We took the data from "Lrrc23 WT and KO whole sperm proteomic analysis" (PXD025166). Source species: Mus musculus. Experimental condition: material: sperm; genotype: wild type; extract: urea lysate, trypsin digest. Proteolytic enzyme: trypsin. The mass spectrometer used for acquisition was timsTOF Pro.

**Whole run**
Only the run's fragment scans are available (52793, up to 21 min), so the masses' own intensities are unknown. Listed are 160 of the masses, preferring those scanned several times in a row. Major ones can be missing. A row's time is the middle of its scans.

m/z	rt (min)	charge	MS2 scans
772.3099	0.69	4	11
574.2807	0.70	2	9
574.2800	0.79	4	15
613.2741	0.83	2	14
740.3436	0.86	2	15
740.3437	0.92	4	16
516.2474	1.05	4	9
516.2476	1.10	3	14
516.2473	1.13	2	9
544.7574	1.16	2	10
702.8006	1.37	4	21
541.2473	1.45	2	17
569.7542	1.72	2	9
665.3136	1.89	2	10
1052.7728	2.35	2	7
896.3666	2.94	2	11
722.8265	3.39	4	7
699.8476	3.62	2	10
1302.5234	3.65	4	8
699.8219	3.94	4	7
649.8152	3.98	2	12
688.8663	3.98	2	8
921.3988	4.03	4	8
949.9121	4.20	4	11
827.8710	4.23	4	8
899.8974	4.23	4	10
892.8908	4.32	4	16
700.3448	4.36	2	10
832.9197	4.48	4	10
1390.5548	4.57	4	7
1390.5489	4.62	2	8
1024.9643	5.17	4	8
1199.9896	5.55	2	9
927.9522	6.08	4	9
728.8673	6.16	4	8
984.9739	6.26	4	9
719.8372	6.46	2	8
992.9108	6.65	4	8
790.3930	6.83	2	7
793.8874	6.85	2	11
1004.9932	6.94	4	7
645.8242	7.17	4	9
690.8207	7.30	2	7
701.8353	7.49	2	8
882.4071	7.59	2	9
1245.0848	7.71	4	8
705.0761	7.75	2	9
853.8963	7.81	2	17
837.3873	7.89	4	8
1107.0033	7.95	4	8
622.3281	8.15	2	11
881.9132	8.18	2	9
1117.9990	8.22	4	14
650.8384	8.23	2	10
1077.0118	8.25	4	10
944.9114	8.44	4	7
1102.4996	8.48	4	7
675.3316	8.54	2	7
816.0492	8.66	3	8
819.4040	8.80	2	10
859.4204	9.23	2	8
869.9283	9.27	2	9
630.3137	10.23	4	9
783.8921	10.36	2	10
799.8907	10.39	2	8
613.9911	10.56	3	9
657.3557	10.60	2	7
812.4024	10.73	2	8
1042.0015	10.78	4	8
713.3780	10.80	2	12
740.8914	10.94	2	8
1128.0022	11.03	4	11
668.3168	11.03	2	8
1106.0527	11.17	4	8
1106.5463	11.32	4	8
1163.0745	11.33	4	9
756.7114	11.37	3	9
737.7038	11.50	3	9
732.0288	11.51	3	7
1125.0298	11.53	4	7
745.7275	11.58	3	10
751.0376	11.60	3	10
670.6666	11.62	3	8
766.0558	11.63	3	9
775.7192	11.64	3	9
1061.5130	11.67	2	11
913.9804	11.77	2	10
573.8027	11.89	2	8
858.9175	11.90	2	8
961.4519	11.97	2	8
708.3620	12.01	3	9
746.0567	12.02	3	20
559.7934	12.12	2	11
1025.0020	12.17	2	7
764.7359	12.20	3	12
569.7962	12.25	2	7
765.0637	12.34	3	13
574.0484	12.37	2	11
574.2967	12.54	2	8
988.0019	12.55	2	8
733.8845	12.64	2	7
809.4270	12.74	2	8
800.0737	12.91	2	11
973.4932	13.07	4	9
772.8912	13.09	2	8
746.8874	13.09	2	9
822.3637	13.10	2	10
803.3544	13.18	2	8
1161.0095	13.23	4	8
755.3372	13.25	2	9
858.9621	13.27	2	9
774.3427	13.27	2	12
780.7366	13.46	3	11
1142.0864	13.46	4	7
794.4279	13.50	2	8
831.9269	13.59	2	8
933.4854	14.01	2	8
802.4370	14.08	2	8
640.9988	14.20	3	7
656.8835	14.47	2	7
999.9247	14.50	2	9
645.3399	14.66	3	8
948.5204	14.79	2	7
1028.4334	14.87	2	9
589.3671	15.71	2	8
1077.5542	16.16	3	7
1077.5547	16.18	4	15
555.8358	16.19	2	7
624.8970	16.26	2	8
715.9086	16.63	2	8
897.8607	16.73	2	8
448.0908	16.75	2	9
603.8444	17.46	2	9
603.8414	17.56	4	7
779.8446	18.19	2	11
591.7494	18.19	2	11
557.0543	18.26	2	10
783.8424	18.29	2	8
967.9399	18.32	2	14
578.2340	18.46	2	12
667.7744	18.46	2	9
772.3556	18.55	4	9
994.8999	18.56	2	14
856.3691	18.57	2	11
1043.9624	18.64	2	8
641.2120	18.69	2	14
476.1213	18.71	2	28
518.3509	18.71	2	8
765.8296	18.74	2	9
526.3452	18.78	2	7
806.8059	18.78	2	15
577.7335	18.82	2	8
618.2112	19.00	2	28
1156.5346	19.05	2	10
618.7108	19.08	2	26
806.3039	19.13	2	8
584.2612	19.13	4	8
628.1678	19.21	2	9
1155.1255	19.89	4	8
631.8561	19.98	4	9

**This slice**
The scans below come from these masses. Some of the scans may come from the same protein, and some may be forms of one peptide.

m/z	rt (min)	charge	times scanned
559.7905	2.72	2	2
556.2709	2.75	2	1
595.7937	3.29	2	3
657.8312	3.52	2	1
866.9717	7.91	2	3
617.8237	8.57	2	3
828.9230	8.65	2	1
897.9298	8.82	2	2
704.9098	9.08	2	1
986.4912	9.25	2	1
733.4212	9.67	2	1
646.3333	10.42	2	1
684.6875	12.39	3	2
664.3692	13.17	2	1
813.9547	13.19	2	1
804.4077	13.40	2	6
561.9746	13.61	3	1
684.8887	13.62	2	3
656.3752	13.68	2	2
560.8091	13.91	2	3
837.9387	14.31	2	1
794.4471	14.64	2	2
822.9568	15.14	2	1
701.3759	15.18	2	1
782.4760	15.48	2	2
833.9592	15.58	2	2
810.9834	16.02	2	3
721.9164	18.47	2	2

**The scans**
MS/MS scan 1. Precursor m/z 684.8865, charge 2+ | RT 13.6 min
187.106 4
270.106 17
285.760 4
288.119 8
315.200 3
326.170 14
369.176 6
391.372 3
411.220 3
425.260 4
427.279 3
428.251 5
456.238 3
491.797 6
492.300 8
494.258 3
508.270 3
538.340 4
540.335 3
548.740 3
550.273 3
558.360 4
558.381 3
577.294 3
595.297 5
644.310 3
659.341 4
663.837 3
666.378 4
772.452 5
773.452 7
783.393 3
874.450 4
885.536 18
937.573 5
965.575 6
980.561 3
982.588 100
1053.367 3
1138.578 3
Marked peaks: y4 (558.360), y6 +DV (772.452), y7 +L (885.536), y8 +P (982.588), y8++ (491.797), b3 +GET (288.119), y1-NH3 (187.106), y3-NH3 (428.251), b3-H2O (270.106), b4-H2O (369.176), PLD internal (326.170), PLDVLQ internal (666.378)
Call: GETVPLDVLQIK(cam)
Confidence: speculative, 35%
Lower-ranked matches: something else [fair, 65%]

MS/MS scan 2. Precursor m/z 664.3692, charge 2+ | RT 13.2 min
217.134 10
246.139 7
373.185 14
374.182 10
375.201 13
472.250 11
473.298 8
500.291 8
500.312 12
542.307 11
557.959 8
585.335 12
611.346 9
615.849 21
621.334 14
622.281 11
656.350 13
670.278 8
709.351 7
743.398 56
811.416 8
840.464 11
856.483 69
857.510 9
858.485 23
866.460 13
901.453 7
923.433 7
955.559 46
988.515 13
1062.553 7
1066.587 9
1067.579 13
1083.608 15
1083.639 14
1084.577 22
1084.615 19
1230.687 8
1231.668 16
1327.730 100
Marked peaks: y5 (500.312), y7 +NE (743.398), y8 +I (856.483), y9 +V (955.559), y10 +Q (1083.608), y10++ (542.307), y11 +F (1230.687), y11++ (615.849), b3 +PFQ (373.185), b4 +V (472.250), b5 +I (585.335), b10 (1084.577), y6-H2O (611.346), y10-NH3 (1066.587), a2 (217.134), precursor (1327.730), FQV internal (375.201), y10 M+1 (1084.615)
Call: PFQVINEAGKPK
Confidence: firm, 99%

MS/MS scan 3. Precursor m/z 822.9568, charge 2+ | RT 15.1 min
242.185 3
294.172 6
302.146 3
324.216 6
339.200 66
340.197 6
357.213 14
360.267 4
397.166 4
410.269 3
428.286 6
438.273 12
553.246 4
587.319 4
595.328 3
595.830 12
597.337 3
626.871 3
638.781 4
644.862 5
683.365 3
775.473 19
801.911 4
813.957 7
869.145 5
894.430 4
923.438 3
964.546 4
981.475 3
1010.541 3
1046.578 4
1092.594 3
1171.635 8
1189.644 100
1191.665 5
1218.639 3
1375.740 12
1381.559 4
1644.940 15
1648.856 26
Marked peaks: y7 (775.473), y10 +EST (1092.594), y11 +P (1189.644), y11++ (595.328), y12++ +V (644.862), y13 +S (1375.740), b3 +(cam)-VLS (357.213), y11-H2O (1171.635), b3-H2O (339.200), b4-H2O (438.273), a2 (242.185), precursor-H2O++ (813.957)
Call: (cam)-VLSVPESTPFTAVLK
Confidence: tentative, 40%
Lower-ranked matches: something else [tentative, 60%]

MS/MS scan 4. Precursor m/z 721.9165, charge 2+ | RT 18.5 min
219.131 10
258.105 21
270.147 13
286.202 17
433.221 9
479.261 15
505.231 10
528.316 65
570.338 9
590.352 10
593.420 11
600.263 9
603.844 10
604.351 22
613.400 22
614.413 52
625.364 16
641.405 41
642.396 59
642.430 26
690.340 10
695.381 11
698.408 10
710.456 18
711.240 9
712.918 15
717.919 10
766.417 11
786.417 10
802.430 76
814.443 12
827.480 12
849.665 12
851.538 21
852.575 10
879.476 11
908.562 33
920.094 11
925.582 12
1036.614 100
Marked peaks: y2 +SL (219.131), y8 (802.430), b5 (528.316), b6 +I (641.405), b8 +PL (851.538), b9 +G (908.562), b10 +Q (1036.614), precursor-H2O++ (712.918)
Call: IPIGFIPLGQTSSL
Confidence: good, 90%

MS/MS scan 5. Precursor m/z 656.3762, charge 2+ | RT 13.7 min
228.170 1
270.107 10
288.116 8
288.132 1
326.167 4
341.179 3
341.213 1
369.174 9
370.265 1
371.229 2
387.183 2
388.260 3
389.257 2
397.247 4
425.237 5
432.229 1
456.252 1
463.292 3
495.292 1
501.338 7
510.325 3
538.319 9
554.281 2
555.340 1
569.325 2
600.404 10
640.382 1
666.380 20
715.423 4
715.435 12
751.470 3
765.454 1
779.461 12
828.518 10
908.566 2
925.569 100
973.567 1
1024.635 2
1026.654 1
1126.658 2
Marked peaks: y3 +QIK (388.260), y4 +L (501.338), y5 +V (600.404), y6 +D (715.435), y7 +L (828.518), y8 +P (925.569), y8++ (463.292), y9 +V (1024.635), b3 +GET (288.116), b4 +V (387.183), y3-NH3 (371.229), b3-H2O (270.107), b4-H2O (369.174), PLD internal (326.167), VPLD internal (425.237), PLDVL internal (538.319), PLDVLQ internal (666.380)
Call: GETVPLDVLQIK
Confidence: firm, 99%

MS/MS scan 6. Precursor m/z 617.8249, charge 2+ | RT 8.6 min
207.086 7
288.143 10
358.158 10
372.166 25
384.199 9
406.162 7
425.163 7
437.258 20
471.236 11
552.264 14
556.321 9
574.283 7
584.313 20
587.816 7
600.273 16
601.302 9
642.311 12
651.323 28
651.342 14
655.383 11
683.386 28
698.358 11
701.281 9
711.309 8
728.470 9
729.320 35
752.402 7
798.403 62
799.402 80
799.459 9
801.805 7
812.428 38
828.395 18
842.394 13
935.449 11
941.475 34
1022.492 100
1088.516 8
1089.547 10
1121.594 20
Marked peaks: y4 (552.264), y5 +V (651.342), y6 +F (798.403), y7 +H (935.449), y8 +S (1022.492), b4 (437.258), b5 +F (584.313), b6 +V (683.386), b7 +E (812.428), b8 +E (941.475), b8++ (471.236), a5 (556.321), VEE internal (358.158), SHF internal (372.166), EEF internal (406.162)
Call: LVSHFVEEFK
Confidence: firm, 99%

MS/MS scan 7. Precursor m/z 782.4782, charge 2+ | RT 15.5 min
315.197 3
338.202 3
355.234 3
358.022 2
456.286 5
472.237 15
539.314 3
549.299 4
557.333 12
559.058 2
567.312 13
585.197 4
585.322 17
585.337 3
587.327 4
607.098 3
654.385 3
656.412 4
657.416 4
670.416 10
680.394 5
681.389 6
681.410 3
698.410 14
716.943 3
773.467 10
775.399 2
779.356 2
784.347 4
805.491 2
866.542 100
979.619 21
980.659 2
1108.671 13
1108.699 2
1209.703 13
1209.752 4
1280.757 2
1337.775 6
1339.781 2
Marked peaks: y5 (557.333), y6 +V (656.412), y8 +PI (866.542), y9 +L (979.619), y11 +TE (1209.703), y12 +A (1280.757), y13 +G (1337.775), b4 (355.234), b5 +T (456.286), b6 +E (585.322), b7 +L (698.410), b11 (1108.671), y14-H2O++ (716.943), b6-H2O (567.312), b7-H2O (680.394), a7 (670.416), precursor-H2O++ (773.467)
Call: LLGATELPIVTPALR
Confidence: firm, 99%

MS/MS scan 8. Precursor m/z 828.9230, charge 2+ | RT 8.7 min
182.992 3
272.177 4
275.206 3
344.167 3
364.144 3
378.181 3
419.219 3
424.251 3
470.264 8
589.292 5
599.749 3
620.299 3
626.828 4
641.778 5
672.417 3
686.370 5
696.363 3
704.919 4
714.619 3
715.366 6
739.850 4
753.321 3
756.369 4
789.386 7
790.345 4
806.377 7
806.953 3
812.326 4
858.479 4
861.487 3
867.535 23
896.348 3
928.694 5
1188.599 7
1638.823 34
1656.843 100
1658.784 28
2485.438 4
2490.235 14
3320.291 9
Marked peaks: y2 +KK (275.206), y12++ (686.370), b5 (470.264), precursor (1656.843)
Call: EVGAIQSDLEENPKK
Confidence: tentative, 40%
Lower-ranked matches: something else [tentative, 60%]

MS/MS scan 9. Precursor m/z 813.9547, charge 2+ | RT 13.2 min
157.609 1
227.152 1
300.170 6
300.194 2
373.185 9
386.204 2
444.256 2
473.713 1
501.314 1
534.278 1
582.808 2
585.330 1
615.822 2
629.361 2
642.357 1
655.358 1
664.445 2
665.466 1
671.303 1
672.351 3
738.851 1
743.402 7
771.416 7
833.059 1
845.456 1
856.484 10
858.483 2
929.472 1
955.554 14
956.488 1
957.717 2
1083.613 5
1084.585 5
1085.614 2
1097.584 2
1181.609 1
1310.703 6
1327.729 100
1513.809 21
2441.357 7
Against scan 2, the neutral mass is about 299.17 Da heavier. Shared peaks include scan 2's y7, y8, y9 and y10. Shifted by that mass: that scan's b3 to 672.351 (b5 here), b4 to 771.416 (b6 here).
Marked peaks: y6 (629.361), y7 +N (743.402), y8 +I (856.484), y9 +V (955.554), y10 +Q (1083.613), y12 +PF (1327.729), y13 +W (1513.809), b2 +LW (300.170), b5 +PFQ (672.351), b6 +V (771.416), y12-NH3 (1310.703), y12-H2O++ (655.358), PFQ internal (373.185), EAGK internal (386.204)
Call: LWPFQVINEAGKPK
Confidence: firm, 99%

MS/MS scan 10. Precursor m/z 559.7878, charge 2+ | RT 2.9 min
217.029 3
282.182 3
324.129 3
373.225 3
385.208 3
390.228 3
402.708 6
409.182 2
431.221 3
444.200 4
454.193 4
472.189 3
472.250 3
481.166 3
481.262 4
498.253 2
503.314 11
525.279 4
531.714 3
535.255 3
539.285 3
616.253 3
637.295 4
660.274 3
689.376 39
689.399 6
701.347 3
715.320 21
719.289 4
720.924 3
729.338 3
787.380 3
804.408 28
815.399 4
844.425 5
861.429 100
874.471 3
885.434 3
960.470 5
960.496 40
Marked peaks: y3 +KDK (390.228), y4 +L (503.314), y6 +EG (689.376), y7 +D (804.408), y7++ (402.708), y8 +G (861.429), y8++ (431.221), y9 +V (960.496), b7 (616.253), b8 +L (729.338), y7-NH3 (787.380), a8 (701.347)
Call: SAVGDEGLKDK
Confidence: firm, 99%

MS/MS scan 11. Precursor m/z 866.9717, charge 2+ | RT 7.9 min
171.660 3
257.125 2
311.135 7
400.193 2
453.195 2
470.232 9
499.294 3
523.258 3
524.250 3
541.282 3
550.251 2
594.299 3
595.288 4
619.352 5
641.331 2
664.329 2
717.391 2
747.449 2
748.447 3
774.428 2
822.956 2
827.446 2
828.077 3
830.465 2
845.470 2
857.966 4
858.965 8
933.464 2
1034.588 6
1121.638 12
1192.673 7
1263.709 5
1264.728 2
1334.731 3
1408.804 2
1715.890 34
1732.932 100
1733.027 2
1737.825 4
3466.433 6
Marked peaks: y5 (619.352), y6 +K (747.449), y9 +TSV (1034.588), y10 +S (1121.638), y11 +A (1192.673), y12 +A (1263.709), y13 +A (1334.731), y16++ +AAA (774.428), b2 +(cam)-QA (257.125), b5 +AAA (470.232), b6 +A (541.282), b3-NH3 (311.135), b6-H2O (523.258), b6-NH3 (524.250), b7-H2O (594.299), b7-NH3 (595.288), precursor-H2O++ (857.966), precursor (1732.932)
Call: (cam)-QAAAAAASTSVKPIFSR
Confidence: good, 85%
Lower-ranked matches: something else [speculative, 15%]

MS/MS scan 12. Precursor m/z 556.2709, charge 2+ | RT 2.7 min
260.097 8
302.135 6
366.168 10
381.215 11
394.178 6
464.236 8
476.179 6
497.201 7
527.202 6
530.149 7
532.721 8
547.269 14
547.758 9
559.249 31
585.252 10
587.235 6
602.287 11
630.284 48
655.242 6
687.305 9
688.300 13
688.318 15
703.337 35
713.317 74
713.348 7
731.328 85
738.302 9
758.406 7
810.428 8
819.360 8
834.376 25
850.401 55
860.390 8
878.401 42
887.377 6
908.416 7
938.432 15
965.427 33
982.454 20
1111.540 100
Marked peaks: y3 +FSK (381.215), b4 (559.249), b5 +A (630.284), b6 +T (731.328), b6++ (366.168), b7 +F (878.401), b8 +S (965.427), b6-H2O (713.317), b7-H2O (860.390), a5 (602.287), a6 (703.337), a7 (850.401), precursor-H2O++ (547.269), precursor-NH3++ (547.758), precursor (1111.540), EAT internal (302.135)
Call: (cam)-RTDEATFSK
Confidence: speculative, 25%
Lower-ranked matches: RTD(cam)EATFSK [speculative, 20%]; RTDE(cam)ATFSK [speculative, 20%]; something else [speculative, 35%]
The site of the modification is ambiguous.

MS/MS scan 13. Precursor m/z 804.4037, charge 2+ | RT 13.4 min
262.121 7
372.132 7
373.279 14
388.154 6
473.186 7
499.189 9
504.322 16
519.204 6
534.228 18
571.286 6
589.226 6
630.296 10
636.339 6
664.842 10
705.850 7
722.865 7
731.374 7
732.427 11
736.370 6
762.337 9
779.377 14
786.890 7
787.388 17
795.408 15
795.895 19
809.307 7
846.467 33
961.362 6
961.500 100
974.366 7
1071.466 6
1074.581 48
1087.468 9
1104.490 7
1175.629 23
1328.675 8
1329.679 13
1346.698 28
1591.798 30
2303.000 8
Marked peaks: y3 +LIK (373.279), y4 +M (504.322), y6 +DI (732.427), y7 +N (846.467), y8 +D (961.500), y9 +L (1074.581), y10 +T (1175.629), y12 +GN (1346.698), b2 +FN (262.121), b5 +GNT (534.228), b7 +LD (762.337), b10 +NDI (1104.490), y11-H2O++ (636.339), y12-H2O (1328.675), y12-NH3 (1329.679), y12-H2O++ (664.842), b10-NH3 (1087.468), precursor-H2O++ (795.408), precursor-NH3++ (795.895)
Call: FNGNTLDNDIMLIK
Confidence: firm, 99%

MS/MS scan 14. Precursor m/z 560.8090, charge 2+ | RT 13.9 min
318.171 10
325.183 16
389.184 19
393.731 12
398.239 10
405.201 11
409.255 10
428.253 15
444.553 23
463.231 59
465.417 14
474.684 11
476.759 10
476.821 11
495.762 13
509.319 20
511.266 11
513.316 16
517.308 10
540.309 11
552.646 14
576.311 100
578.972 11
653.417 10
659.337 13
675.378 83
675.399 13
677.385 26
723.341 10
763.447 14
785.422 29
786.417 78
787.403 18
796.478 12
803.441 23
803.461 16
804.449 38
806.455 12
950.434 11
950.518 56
Marked peaks: y4 (463.231), y5 +L (576.311), y6 +V (675.378), y7 +Q (803.441), y8 +F (950.518), y3-NH3 (389.184), y7-NH3 (786.417), QVLG internal (398.239)
Call: GIFQVLGQMK
Confidence: firm, 99%

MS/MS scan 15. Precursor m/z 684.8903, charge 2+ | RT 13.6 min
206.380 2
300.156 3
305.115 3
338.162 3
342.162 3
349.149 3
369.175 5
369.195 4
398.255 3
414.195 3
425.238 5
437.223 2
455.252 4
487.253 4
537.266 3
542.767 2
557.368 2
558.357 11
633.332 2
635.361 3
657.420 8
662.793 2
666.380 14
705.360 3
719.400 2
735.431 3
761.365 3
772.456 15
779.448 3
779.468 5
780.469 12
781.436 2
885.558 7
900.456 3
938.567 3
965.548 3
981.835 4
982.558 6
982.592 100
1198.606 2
Marked peaks: none made
Call: unknown

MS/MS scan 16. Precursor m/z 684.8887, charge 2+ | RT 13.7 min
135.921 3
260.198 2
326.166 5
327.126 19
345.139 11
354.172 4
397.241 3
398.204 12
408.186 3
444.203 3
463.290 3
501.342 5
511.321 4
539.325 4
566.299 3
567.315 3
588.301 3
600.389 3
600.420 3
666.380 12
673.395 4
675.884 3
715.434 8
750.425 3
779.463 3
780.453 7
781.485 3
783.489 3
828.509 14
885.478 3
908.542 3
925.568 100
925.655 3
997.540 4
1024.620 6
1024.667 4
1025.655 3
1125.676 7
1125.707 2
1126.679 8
Against scan 5, the neutral mass is about 57.02 Da heavier. The peaks in common include scan 5's y4, y6, y7, y8, y8++ and y9. Shifted by that mass: that scan's b3 to 345.139, b4 to 444.203.
Marked peaks: y2 +IK (260.198), y4 +LQ (501.342), y5 +V (600.420), y6 +D (715.434), y7 +L (828.509), y8 +P (925.568), y8++ (463.290), y9 +V (1024.620), y10 +T (1125.676), b3 +(cam)-GET (345.139), b4 +V (444.203), y8-NH3 (908.542), b3-H2O (327.126), precursor-H2O++ (675.884), PLDVLQ internal (666.380), y10 M+1 (1126.679)
Call: (cam)-GETVPLDVLQIK
Confidence: fair, 70%
Lower-ranked matches: something else [speculative, 30%]

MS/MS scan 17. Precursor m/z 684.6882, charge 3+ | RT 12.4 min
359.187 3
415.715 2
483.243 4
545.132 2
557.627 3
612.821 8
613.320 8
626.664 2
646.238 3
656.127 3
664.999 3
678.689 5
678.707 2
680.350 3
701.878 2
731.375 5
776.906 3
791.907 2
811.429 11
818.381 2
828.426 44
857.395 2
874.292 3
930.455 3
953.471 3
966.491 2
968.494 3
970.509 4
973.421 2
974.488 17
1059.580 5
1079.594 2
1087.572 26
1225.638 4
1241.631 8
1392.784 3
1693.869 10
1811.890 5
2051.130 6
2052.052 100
Marked peaks: y3 +PDK (359.187), y6 +VC(cam)L (731.375), y7 +P (828.426), y8++ +H (483.243), y10 +YI (1241.631), b7 (811.429), b8 +Y (974.488), b9 +I (1087.572), b10++ +H (612.821), b14 (1693.869), b16++ +PD (953.471), b12-H2O++ (701.878), a9 (1059.580), precursor-H2O+++ (678.689), precursor (2052.052), b10++ M+1 (613.320)
Call: RPIELSDYIHPVC(cam)LPDK
Confidence: good, 90%

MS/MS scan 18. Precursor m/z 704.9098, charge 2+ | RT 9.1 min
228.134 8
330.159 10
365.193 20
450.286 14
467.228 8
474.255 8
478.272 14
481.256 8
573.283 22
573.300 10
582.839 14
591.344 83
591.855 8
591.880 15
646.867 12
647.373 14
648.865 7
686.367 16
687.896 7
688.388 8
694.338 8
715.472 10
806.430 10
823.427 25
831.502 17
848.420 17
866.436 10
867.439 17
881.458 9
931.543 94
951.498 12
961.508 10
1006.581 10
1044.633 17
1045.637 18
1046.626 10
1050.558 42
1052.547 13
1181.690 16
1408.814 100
Marked peaks: y7 (715.472), y9 +TD (931.543), y10 +I (1044.633), y11 +H (1181.690), y11++ (591.344), b2 +VQ (228.134), b3 +H (365.193), b4 +I (478.272), b8 (866.436), b10 +LA (1050.558), y11-NH3++ (582.839), y12-NH3++ (646.867), b8-H2O (848.420), b9-H2O (961.508), b9-H2O++ (481.256), precursor (1408.814), HITD internal (467.228), y12-NH3++ M+1 (647.373), y10 M+1 (1045.637)
Call: VQHITDATLAIVK
Confidence: firm, 99%

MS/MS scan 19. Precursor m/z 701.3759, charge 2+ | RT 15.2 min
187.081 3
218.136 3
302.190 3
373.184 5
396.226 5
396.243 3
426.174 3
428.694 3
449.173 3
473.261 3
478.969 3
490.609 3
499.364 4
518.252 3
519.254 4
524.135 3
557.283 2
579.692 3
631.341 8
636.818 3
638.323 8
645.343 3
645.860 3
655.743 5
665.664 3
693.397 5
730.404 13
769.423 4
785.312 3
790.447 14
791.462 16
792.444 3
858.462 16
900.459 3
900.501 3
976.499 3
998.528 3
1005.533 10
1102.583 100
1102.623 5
Against scan 9, the neutral mass is about 225.16 Da lighter. Moved by the same mass: that scan's y7 to 518.252 (y5 here), y8 to 631.341 (y6 here), y9 to 730.404 (y7 here), y10 to 858.462 (y8 here), y12 to 1102.583 (y10 here).
Marked peaks: y5 (518.252), y6 +I (631.341), y7 +V (730.404), y8 +Q (858.462), y9 +F (1005.533), y10 +P (1102.583), b8 (998.528), PFQ internal (373.184)
Call: LWPFQVINEAGK
Confidence: firm, 99%

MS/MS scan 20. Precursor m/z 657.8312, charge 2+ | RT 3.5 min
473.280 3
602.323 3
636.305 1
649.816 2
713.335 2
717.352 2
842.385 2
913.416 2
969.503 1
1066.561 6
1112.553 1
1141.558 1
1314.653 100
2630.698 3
Marked peaks: y4 (473.280), y5 +E (602.323), y6 +D (717.352), b6 (713.335), b7 +E (842.385), b8 +A (913.416), y8-NH3 (969.503), y9-NH3 (1066.561), precursor (1314.653)
Call: C(cam)APIRDEAVQR
Confidence: good, 90%

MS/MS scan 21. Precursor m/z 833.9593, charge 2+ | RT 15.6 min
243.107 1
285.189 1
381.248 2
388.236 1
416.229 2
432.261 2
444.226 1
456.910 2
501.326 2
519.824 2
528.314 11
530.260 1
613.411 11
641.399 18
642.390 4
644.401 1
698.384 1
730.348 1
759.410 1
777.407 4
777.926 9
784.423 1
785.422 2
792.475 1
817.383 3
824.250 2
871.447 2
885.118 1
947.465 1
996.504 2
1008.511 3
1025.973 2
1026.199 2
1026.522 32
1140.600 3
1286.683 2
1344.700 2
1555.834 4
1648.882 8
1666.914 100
Against scan 4, the neutral mass is about 224.09 Da heavier. Shared peaks include that scan's b5 and b6. Moved by the same mass: that scan's y8 to 1026.522 (y10 here).
Marked peaks: y2 +SH (243.107), y5 +SSL (530.260), y10 (1026.522), y12 +FI (1286.683), y15++ +PIG (777.407), b4 (381.248), b5 +F (528.314), b6 +I (641.399), y10-H2O (1008.511), precursor (1666.914)
Call: IPIGFIPLGQTSSLSH
Confidence: good, 90%

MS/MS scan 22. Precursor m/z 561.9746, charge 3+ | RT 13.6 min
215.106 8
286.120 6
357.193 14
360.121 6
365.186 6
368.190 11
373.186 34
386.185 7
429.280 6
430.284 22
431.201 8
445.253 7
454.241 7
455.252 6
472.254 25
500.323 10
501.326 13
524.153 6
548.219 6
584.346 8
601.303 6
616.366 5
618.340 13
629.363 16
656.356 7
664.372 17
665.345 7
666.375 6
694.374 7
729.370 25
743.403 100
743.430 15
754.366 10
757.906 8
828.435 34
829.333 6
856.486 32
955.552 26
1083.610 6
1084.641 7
Relative to scan 9, this peptide measures about 57.01 Da heavier. Shared peaks include that scan's y6, y7, y8, y9 and y10. Moved by the same mass: that scan's b5 to 729.370, b6 to 828.435.
Marked peaks: y4 (429.280), y5 +A (500.323), y6 +E (629.363), y7 +N (743.403), y8 +I (856.486), y9 +V (955.552), y10 +Q (1083.610), y12++ +PF (664.372), b2 +(cam)-LW (357.193), b3 +P (454.241), b4 +F (601.303), b5 +Q (729.370), b6 +V (828.435), PFQ internal (373.186), PFQV internal (472.254)
Call: (cam)-LWPFQVINEAGKPK
Confidence: fair, 70%
Lower-ranked matches: something else [speculative, 30%]

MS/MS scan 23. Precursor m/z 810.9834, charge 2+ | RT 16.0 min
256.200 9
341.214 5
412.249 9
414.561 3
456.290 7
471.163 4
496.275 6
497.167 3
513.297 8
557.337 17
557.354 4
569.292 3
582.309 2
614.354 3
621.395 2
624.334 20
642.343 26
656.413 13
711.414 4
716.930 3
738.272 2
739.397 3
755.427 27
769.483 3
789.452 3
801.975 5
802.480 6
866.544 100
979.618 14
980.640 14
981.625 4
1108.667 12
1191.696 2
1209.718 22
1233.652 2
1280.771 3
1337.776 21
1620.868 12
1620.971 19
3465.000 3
Relative to scan 7, this peptide measures about 57.01 Da heavier. The peaks in common include scan 7's y5, y6, y8, y9, y11, y12 and y13. Shifted by that mass: that scan's b4 to 412.249, b5 to 513.297, b6 to 642.343, b7 to 755.427.
Marked peaks: y4 (456.290), y5 +T (557.337), y6 +V (656.413), y7 +I (769.483), y8 +P (866.544), y9 +L (979.618), y10 +E (1108.667), y11 +T (1209.718), y12 +A (1280.771), y13 +G (1337.776), b3 +(cam)-LLG (341.214), b4 +A (412.249), b5 +T (513.297), b6 +E (642.343), b7 +L (755.427), y11-H2O (1191.696), y14-H2O++ (716.930), b6-H2O (624.334), a2 (256.200), precursor-H2O++ (801.975), precursor-NH3++ (802.480)
Call: (cam)-LLGATELPIVTPALR
Confidence: fair, 70%
Lower-ranked matches: something else [speculative, 30%]

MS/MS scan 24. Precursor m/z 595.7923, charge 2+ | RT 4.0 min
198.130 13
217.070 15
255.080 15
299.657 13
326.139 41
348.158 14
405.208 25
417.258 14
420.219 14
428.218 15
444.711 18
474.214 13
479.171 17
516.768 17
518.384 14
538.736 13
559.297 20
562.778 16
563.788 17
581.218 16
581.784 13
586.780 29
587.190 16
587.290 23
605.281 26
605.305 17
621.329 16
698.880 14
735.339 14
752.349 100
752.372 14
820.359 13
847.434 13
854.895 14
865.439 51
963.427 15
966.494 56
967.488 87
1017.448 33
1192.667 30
Marked peaks: y4 (405.208), y6 +AE (605.281), y7 +F (752.349), y8 +L (865.439), y9 +T (966.494), y7-NH3 (735.339), y8-H2O (847.434), precursor-H2O++ (586.780), precursor-NH3++ (587.290)
Call: SHTLFAESGNK
Confidence: firm, 99%

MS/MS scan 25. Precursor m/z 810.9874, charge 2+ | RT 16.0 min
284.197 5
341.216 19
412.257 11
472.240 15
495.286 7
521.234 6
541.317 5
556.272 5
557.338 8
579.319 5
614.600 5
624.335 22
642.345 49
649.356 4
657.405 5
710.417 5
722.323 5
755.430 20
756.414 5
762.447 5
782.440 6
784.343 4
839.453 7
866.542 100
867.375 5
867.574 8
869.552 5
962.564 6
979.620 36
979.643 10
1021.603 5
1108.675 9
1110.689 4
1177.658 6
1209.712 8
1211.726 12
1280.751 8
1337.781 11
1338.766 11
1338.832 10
Against scan 7, the neutral mass is about 57.02 Da heavier. The peaks in common include that scan's y5, y8, y9, y11, y12 and y13. Shifted by that mass: that scan's b4 to 412.257, b6 to 642.345, b7 to 755.430.
Marked peaks: y5 (557.338), y8 +PIV (866.542), y9 +L (979.620), y10 +E (1108.675), y11 +T (1209.712), y12 +A (1280.751), y13 +G (1337.781), b2 +(cam)-LL (284.197), b3 +G (341.216), b4 +A (412.257), b6 +TE (642.345), b7 +L (755.430), b5-H2O (495.286), b6-H2O (624.335)
Call: (cam)-LLGATELPIVTPALR
Confidence: fair, 70%
Lower-ranked matches: something else [speculative, 30%]

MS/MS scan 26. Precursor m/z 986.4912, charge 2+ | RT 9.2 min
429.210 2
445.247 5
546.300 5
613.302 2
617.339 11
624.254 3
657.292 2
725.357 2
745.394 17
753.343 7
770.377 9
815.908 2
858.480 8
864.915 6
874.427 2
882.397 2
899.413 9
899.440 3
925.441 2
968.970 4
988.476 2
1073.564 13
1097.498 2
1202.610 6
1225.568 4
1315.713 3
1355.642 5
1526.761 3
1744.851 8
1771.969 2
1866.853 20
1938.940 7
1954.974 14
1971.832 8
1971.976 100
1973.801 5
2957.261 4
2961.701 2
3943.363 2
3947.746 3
Marked peaks: y4 (445.247), y5 +T (546.300), y6 +A (617.339), y7 +Q (745.394), y8 +L (858.480), y10 +SQ (1073.564), y11 +E (1202.610), y12 +L (1315.713), y15++ +SNN (815.908), y16 +N (1744.851), b4 (429.210), b6 +NN (657.292), b7 +L (770.377), b8 +E (899.413), b12 (1355.642), y14-NH3 (1526.761), b7-NH3 (753.343), b8-NH3 (882.397), b10-NH3 (1097.498), precursor (1971.976)
Call: (cam)-GINSNNLESQLQATQAAR
Confidence: fair, 70%
Lower-ranked matches: something else [speculative, 30%]

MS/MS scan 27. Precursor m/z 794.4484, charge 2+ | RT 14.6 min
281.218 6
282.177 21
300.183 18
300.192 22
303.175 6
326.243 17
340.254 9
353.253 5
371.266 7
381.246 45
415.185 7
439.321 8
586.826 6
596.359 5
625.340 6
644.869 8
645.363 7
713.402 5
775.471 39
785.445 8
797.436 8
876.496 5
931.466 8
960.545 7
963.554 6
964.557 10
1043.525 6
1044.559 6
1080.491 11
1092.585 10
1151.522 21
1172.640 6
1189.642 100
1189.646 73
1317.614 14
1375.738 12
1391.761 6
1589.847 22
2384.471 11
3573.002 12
Marked peaks: y7 (775.471), y9 +ST (963.554), y10 +E (1092.585), y11 +P (1189.646), y12++ +V (644.869), y13 +S (1375.738), b3 +VLS (300.192), y11-NH3 (1172.640), b3-H2O (282.177), b4-H2O (381.246), precursor-H2O++ (785.445), PEST internal (415.185)
Call: VLSVPESTPFTAVLK
Confidence: good, 90%

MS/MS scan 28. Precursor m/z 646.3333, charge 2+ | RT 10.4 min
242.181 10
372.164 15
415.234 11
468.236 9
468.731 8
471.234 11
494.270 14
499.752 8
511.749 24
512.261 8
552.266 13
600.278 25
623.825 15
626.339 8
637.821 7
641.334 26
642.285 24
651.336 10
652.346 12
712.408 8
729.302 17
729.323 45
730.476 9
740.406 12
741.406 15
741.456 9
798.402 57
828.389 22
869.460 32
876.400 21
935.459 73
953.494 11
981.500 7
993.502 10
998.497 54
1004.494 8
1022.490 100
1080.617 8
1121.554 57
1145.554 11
Relative to scan 6, the neutral mass is about 57.02 Da heavier. The peaks in common include that scan's y4, y5, y6, y7 and y8. Shifted by that mass: scan 6's b4 to 494.270, b5 to 641.334, b6 to 740.406, b7 to 869.460, b8 to 998.497.
Marked peaks: y4 (552.266), y5 +V (651.336), y6 +F (798.402), y7 +H (935.459), y7++ (468.236), y8 +S (1022.490), y8++ (511.749), y9 +V (1121.554), b4 (494.270), b5 +F (641.334), b6 +V (740.406), b7 +E (869.460), b8 +E (998.497), b8++ (499.752), b9 +F (1145.554), y8-H2O (1004.494), a6 (712.408), precursor-NH3++ (637.821), SHF internal (372.164), VSHF internal (471.234)
Call: (cam)-LVSHFVEEFK
Confidence: fair, 70%
Lower-ranked matches: something else [speculative, 30%]

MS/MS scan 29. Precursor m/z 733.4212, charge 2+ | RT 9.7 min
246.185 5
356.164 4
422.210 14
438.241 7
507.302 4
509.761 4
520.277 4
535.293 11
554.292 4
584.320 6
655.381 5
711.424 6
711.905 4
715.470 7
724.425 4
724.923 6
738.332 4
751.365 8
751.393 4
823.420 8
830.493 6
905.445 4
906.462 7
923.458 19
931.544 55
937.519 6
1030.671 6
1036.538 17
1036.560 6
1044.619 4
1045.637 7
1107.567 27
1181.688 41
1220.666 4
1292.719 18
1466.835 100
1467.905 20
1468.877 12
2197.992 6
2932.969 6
Against scan 18, the neutral mass is about 57.02 Da heavier. Shared peaks include that scan's y7, y9, y10 and y11. Shifted by that mass: that scan's b3 to 422.210, b4 to 535.293, b8 to 923.458, b10 to 1107.567.
Marked peaks: y2 +VK (246.185), y7 (715.470), y8 +D (830.493), y9 +T (931.544), y10 +I (1044.619), y11 +H (1181.688), y12++ +Q (655.381), b3 +(cam)-VQH (422.210), b4 +I (535.293), b6 +TD (751.365), b8 +AT (923.458), b9 +L (1036.538), b10 +A (1107.567), b10++ (554.292), b11 +I (1220.666), y12-NH3 (1292.719), b8-H2O (905.445), b9-H2O++ (509.761), a4 (507.302), precursor-H2O++ (724.425), precursor-NH3++ (724.923)
Call: (cam)-VQHITDATLAIVK
Confidence: fair, 80%
Lower-ranked matches: something else [speculative, 20%]

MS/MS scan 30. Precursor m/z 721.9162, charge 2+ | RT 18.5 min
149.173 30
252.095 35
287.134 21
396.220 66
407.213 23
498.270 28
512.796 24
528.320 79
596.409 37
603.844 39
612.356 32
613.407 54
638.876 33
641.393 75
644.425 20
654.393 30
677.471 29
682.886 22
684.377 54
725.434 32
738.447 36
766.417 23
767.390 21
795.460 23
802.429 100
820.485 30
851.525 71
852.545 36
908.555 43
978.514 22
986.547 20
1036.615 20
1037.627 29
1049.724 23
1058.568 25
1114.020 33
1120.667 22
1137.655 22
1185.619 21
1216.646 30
The same precursor as scan 4 and at about the same time. Recurring here: that scan's b5, b6, b8, b9, b10 and y8.
Marked peaks: y4 (407.213), y8 (802.429), b5 (528.320), b6 +I (641.393), b7 +P (738.447), b8 +L (851.525), b9 +G (908.555), b10 +Q (1036.615), b11 +T (1137.655), a6 (613.407), GQT internal (287.134), PLGQ internal (396.220)
Call: IPIGFIPLGQTSSL
Confidence: firm, 99%

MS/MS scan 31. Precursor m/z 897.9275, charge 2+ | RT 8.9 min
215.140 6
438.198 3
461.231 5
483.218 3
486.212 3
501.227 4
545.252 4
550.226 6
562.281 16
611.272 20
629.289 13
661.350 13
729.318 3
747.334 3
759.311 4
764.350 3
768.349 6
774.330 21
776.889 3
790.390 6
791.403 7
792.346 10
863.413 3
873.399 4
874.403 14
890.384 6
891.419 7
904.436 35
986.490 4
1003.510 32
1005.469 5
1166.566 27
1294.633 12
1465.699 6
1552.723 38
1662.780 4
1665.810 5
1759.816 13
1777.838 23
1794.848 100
Marked peaks: y4 (461.231), y5 +T (562.281), y6 +V (661.350), y7 +E (790.390), y8 +N (904.436), y9 +V (1003.510), y10 +Y (1166.566), y11 +Q (1294.633), y13 +GN (1465.699), y14 +S (1552.723), y15 +I (1665.810), b5 (501.227), b6 +Q (629.289), b7 +Y (792.346), b8 +V (891.419), b9 +N (1005.469), y5-NH3 (545.252), y9-NH3 (986.490), y14-NH3++ (768.349), b5-H2O (483.218), b6-H2O (611.272), b7-H2O (774.330), b8-H2O (873.399), b8-NH3 (874.403), a2 (215.140), precursor (1794.848)
Call: EISGNQYVNEVTNAEK
Confidence: firm, 99%

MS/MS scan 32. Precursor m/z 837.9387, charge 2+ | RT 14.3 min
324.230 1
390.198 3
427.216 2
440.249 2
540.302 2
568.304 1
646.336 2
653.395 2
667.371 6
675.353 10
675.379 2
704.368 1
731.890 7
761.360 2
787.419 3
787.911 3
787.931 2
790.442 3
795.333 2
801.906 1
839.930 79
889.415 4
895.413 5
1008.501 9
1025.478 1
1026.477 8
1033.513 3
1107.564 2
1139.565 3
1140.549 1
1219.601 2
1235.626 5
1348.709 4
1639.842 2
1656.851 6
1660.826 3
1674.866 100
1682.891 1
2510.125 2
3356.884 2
Marked peaks: y3 +AD(cam)K (390.198), y7 (895.413), y8 +L (1008.501), y9 +V (1107.564), y10 +Q (1235.626), y11 +L (1348.709), y14++ +PAG (787.419), b5 (440.249), b6 +Q (568.304), b7 +V (667.371), precursor (1674.866)
Call: TPAGLQVLNDYLAD(cam)K
Confidence: speculative, 35%
Lower-ranked matches: something else [fair, 65%]

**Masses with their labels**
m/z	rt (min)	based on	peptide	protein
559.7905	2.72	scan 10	SAVGDEGLKDK	Hspa1l
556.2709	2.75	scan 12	(cam)-RTDEATFSK (only a guess)	Agk, if the peptide is right
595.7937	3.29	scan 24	SHTLFAESGNK	Agk
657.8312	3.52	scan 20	C(cam)APIRDEAVQR	Tcp11
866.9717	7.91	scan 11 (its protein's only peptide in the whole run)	(cam)-QAAAAAASTSVKPIFSR	Ndufa6 (rests on one peptide)
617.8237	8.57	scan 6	LVSHFVEEFK	Hspa1l (or a close relative)
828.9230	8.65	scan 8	EVGAIQSDLEENPKK (only a guess)	Pdcl2, if the peptide is right
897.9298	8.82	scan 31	EISGNQYVNEVTNAEK	Pdcl2
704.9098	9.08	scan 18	VQHITDATLAIVK	Agk
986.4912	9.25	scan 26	(cam)-GINSNNLESQLQATQAAR (uncertain)	Kpna2, if the peptide is right
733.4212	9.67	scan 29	(cam)-VQHITDATLAIVK (uncertain)	Agk, if the peptide is right
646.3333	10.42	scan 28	(cam)-LVSHFVEEFK (uncertain)	Hspa1l (or a close relative), if the peptide is right
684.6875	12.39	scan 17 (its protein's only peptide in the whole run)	RPIELSDYIHPVC(cam)LPDK	F2 of Bos taurus, a contaminant (rests on one peptide)
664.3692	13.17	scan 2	PFQVINEAGKPK	Hspa1l
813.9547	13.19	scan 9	LWPFQVINEAGKPK	Hspa1l
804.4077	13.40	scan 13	FNGNTLDNDIMLIK	Trypsin (P00761) of Sus scrofa, a contaminant
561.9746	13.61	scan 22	(cam)-LWPFQVINEAGKPK (uncertain)	Hspa1l, if the peptide is right
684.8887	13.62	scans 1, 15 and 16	(cam)-GETVPLDVLQIK (uncertain)	Agk, if the peptide is right
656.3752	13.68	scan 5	GETVPLDVLQIK	Agk
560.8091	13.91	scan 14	GIFQVLGQMK	Tcp11
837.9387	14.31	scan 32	TPAGLQVLNDYLAD(cam)K (only a guess)	Eef1b, if the peptide is right
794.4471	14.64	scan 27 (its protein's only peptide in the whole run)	VLSVPESTPFTAVLK	Ufm1 (rests on one peptide)
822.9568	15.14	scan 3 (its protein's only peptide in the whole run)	(cam)-VLSVPESTPFTAVLK (only a guess)	Ufm1, if the peptide is right (rests on one peptide)
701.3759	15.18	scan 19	LWPFQVINEAGK	Hspa1l
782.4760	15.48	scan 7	LLGATELPIVTPALR	Kpna2
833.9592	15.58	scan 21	IPIGFIPLGQTSSLSH	Agk
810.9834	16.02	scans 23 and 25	(cam)-LLGATELPIVTPALR (uncertain)	Kpna2, if the peptide is right
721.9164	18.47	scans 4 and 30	IPIGFIPLGQTSSL	Agk

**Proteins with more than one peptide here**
- Scans 2, 6, 9, 10 and 19: 5 peptides of Heat shock 70 kDa protein 1-like (Hspa1l, P16627). These scans cover residues 91-104, 239-248 and 553-563 of its 641 residues. 1 of the peptides could also come from a close relative. Scans 22 and 28 may belong here too.
- Scans 4, 5, 18, 21, 24 and 30: 5 peptides of Acylglycerol kinase, mitochondrial (Agk, Q9ESW4). These scans cover residues 147-196 of its 421 residues. Scans 1, 12, 16 and 29 may belong here too.
- Scans 14 and 20: 2 peptides of T-complex protein 11 (Tcp11, Q01755). These scans cover residues 235-245 and 258-267 of its 566 residues.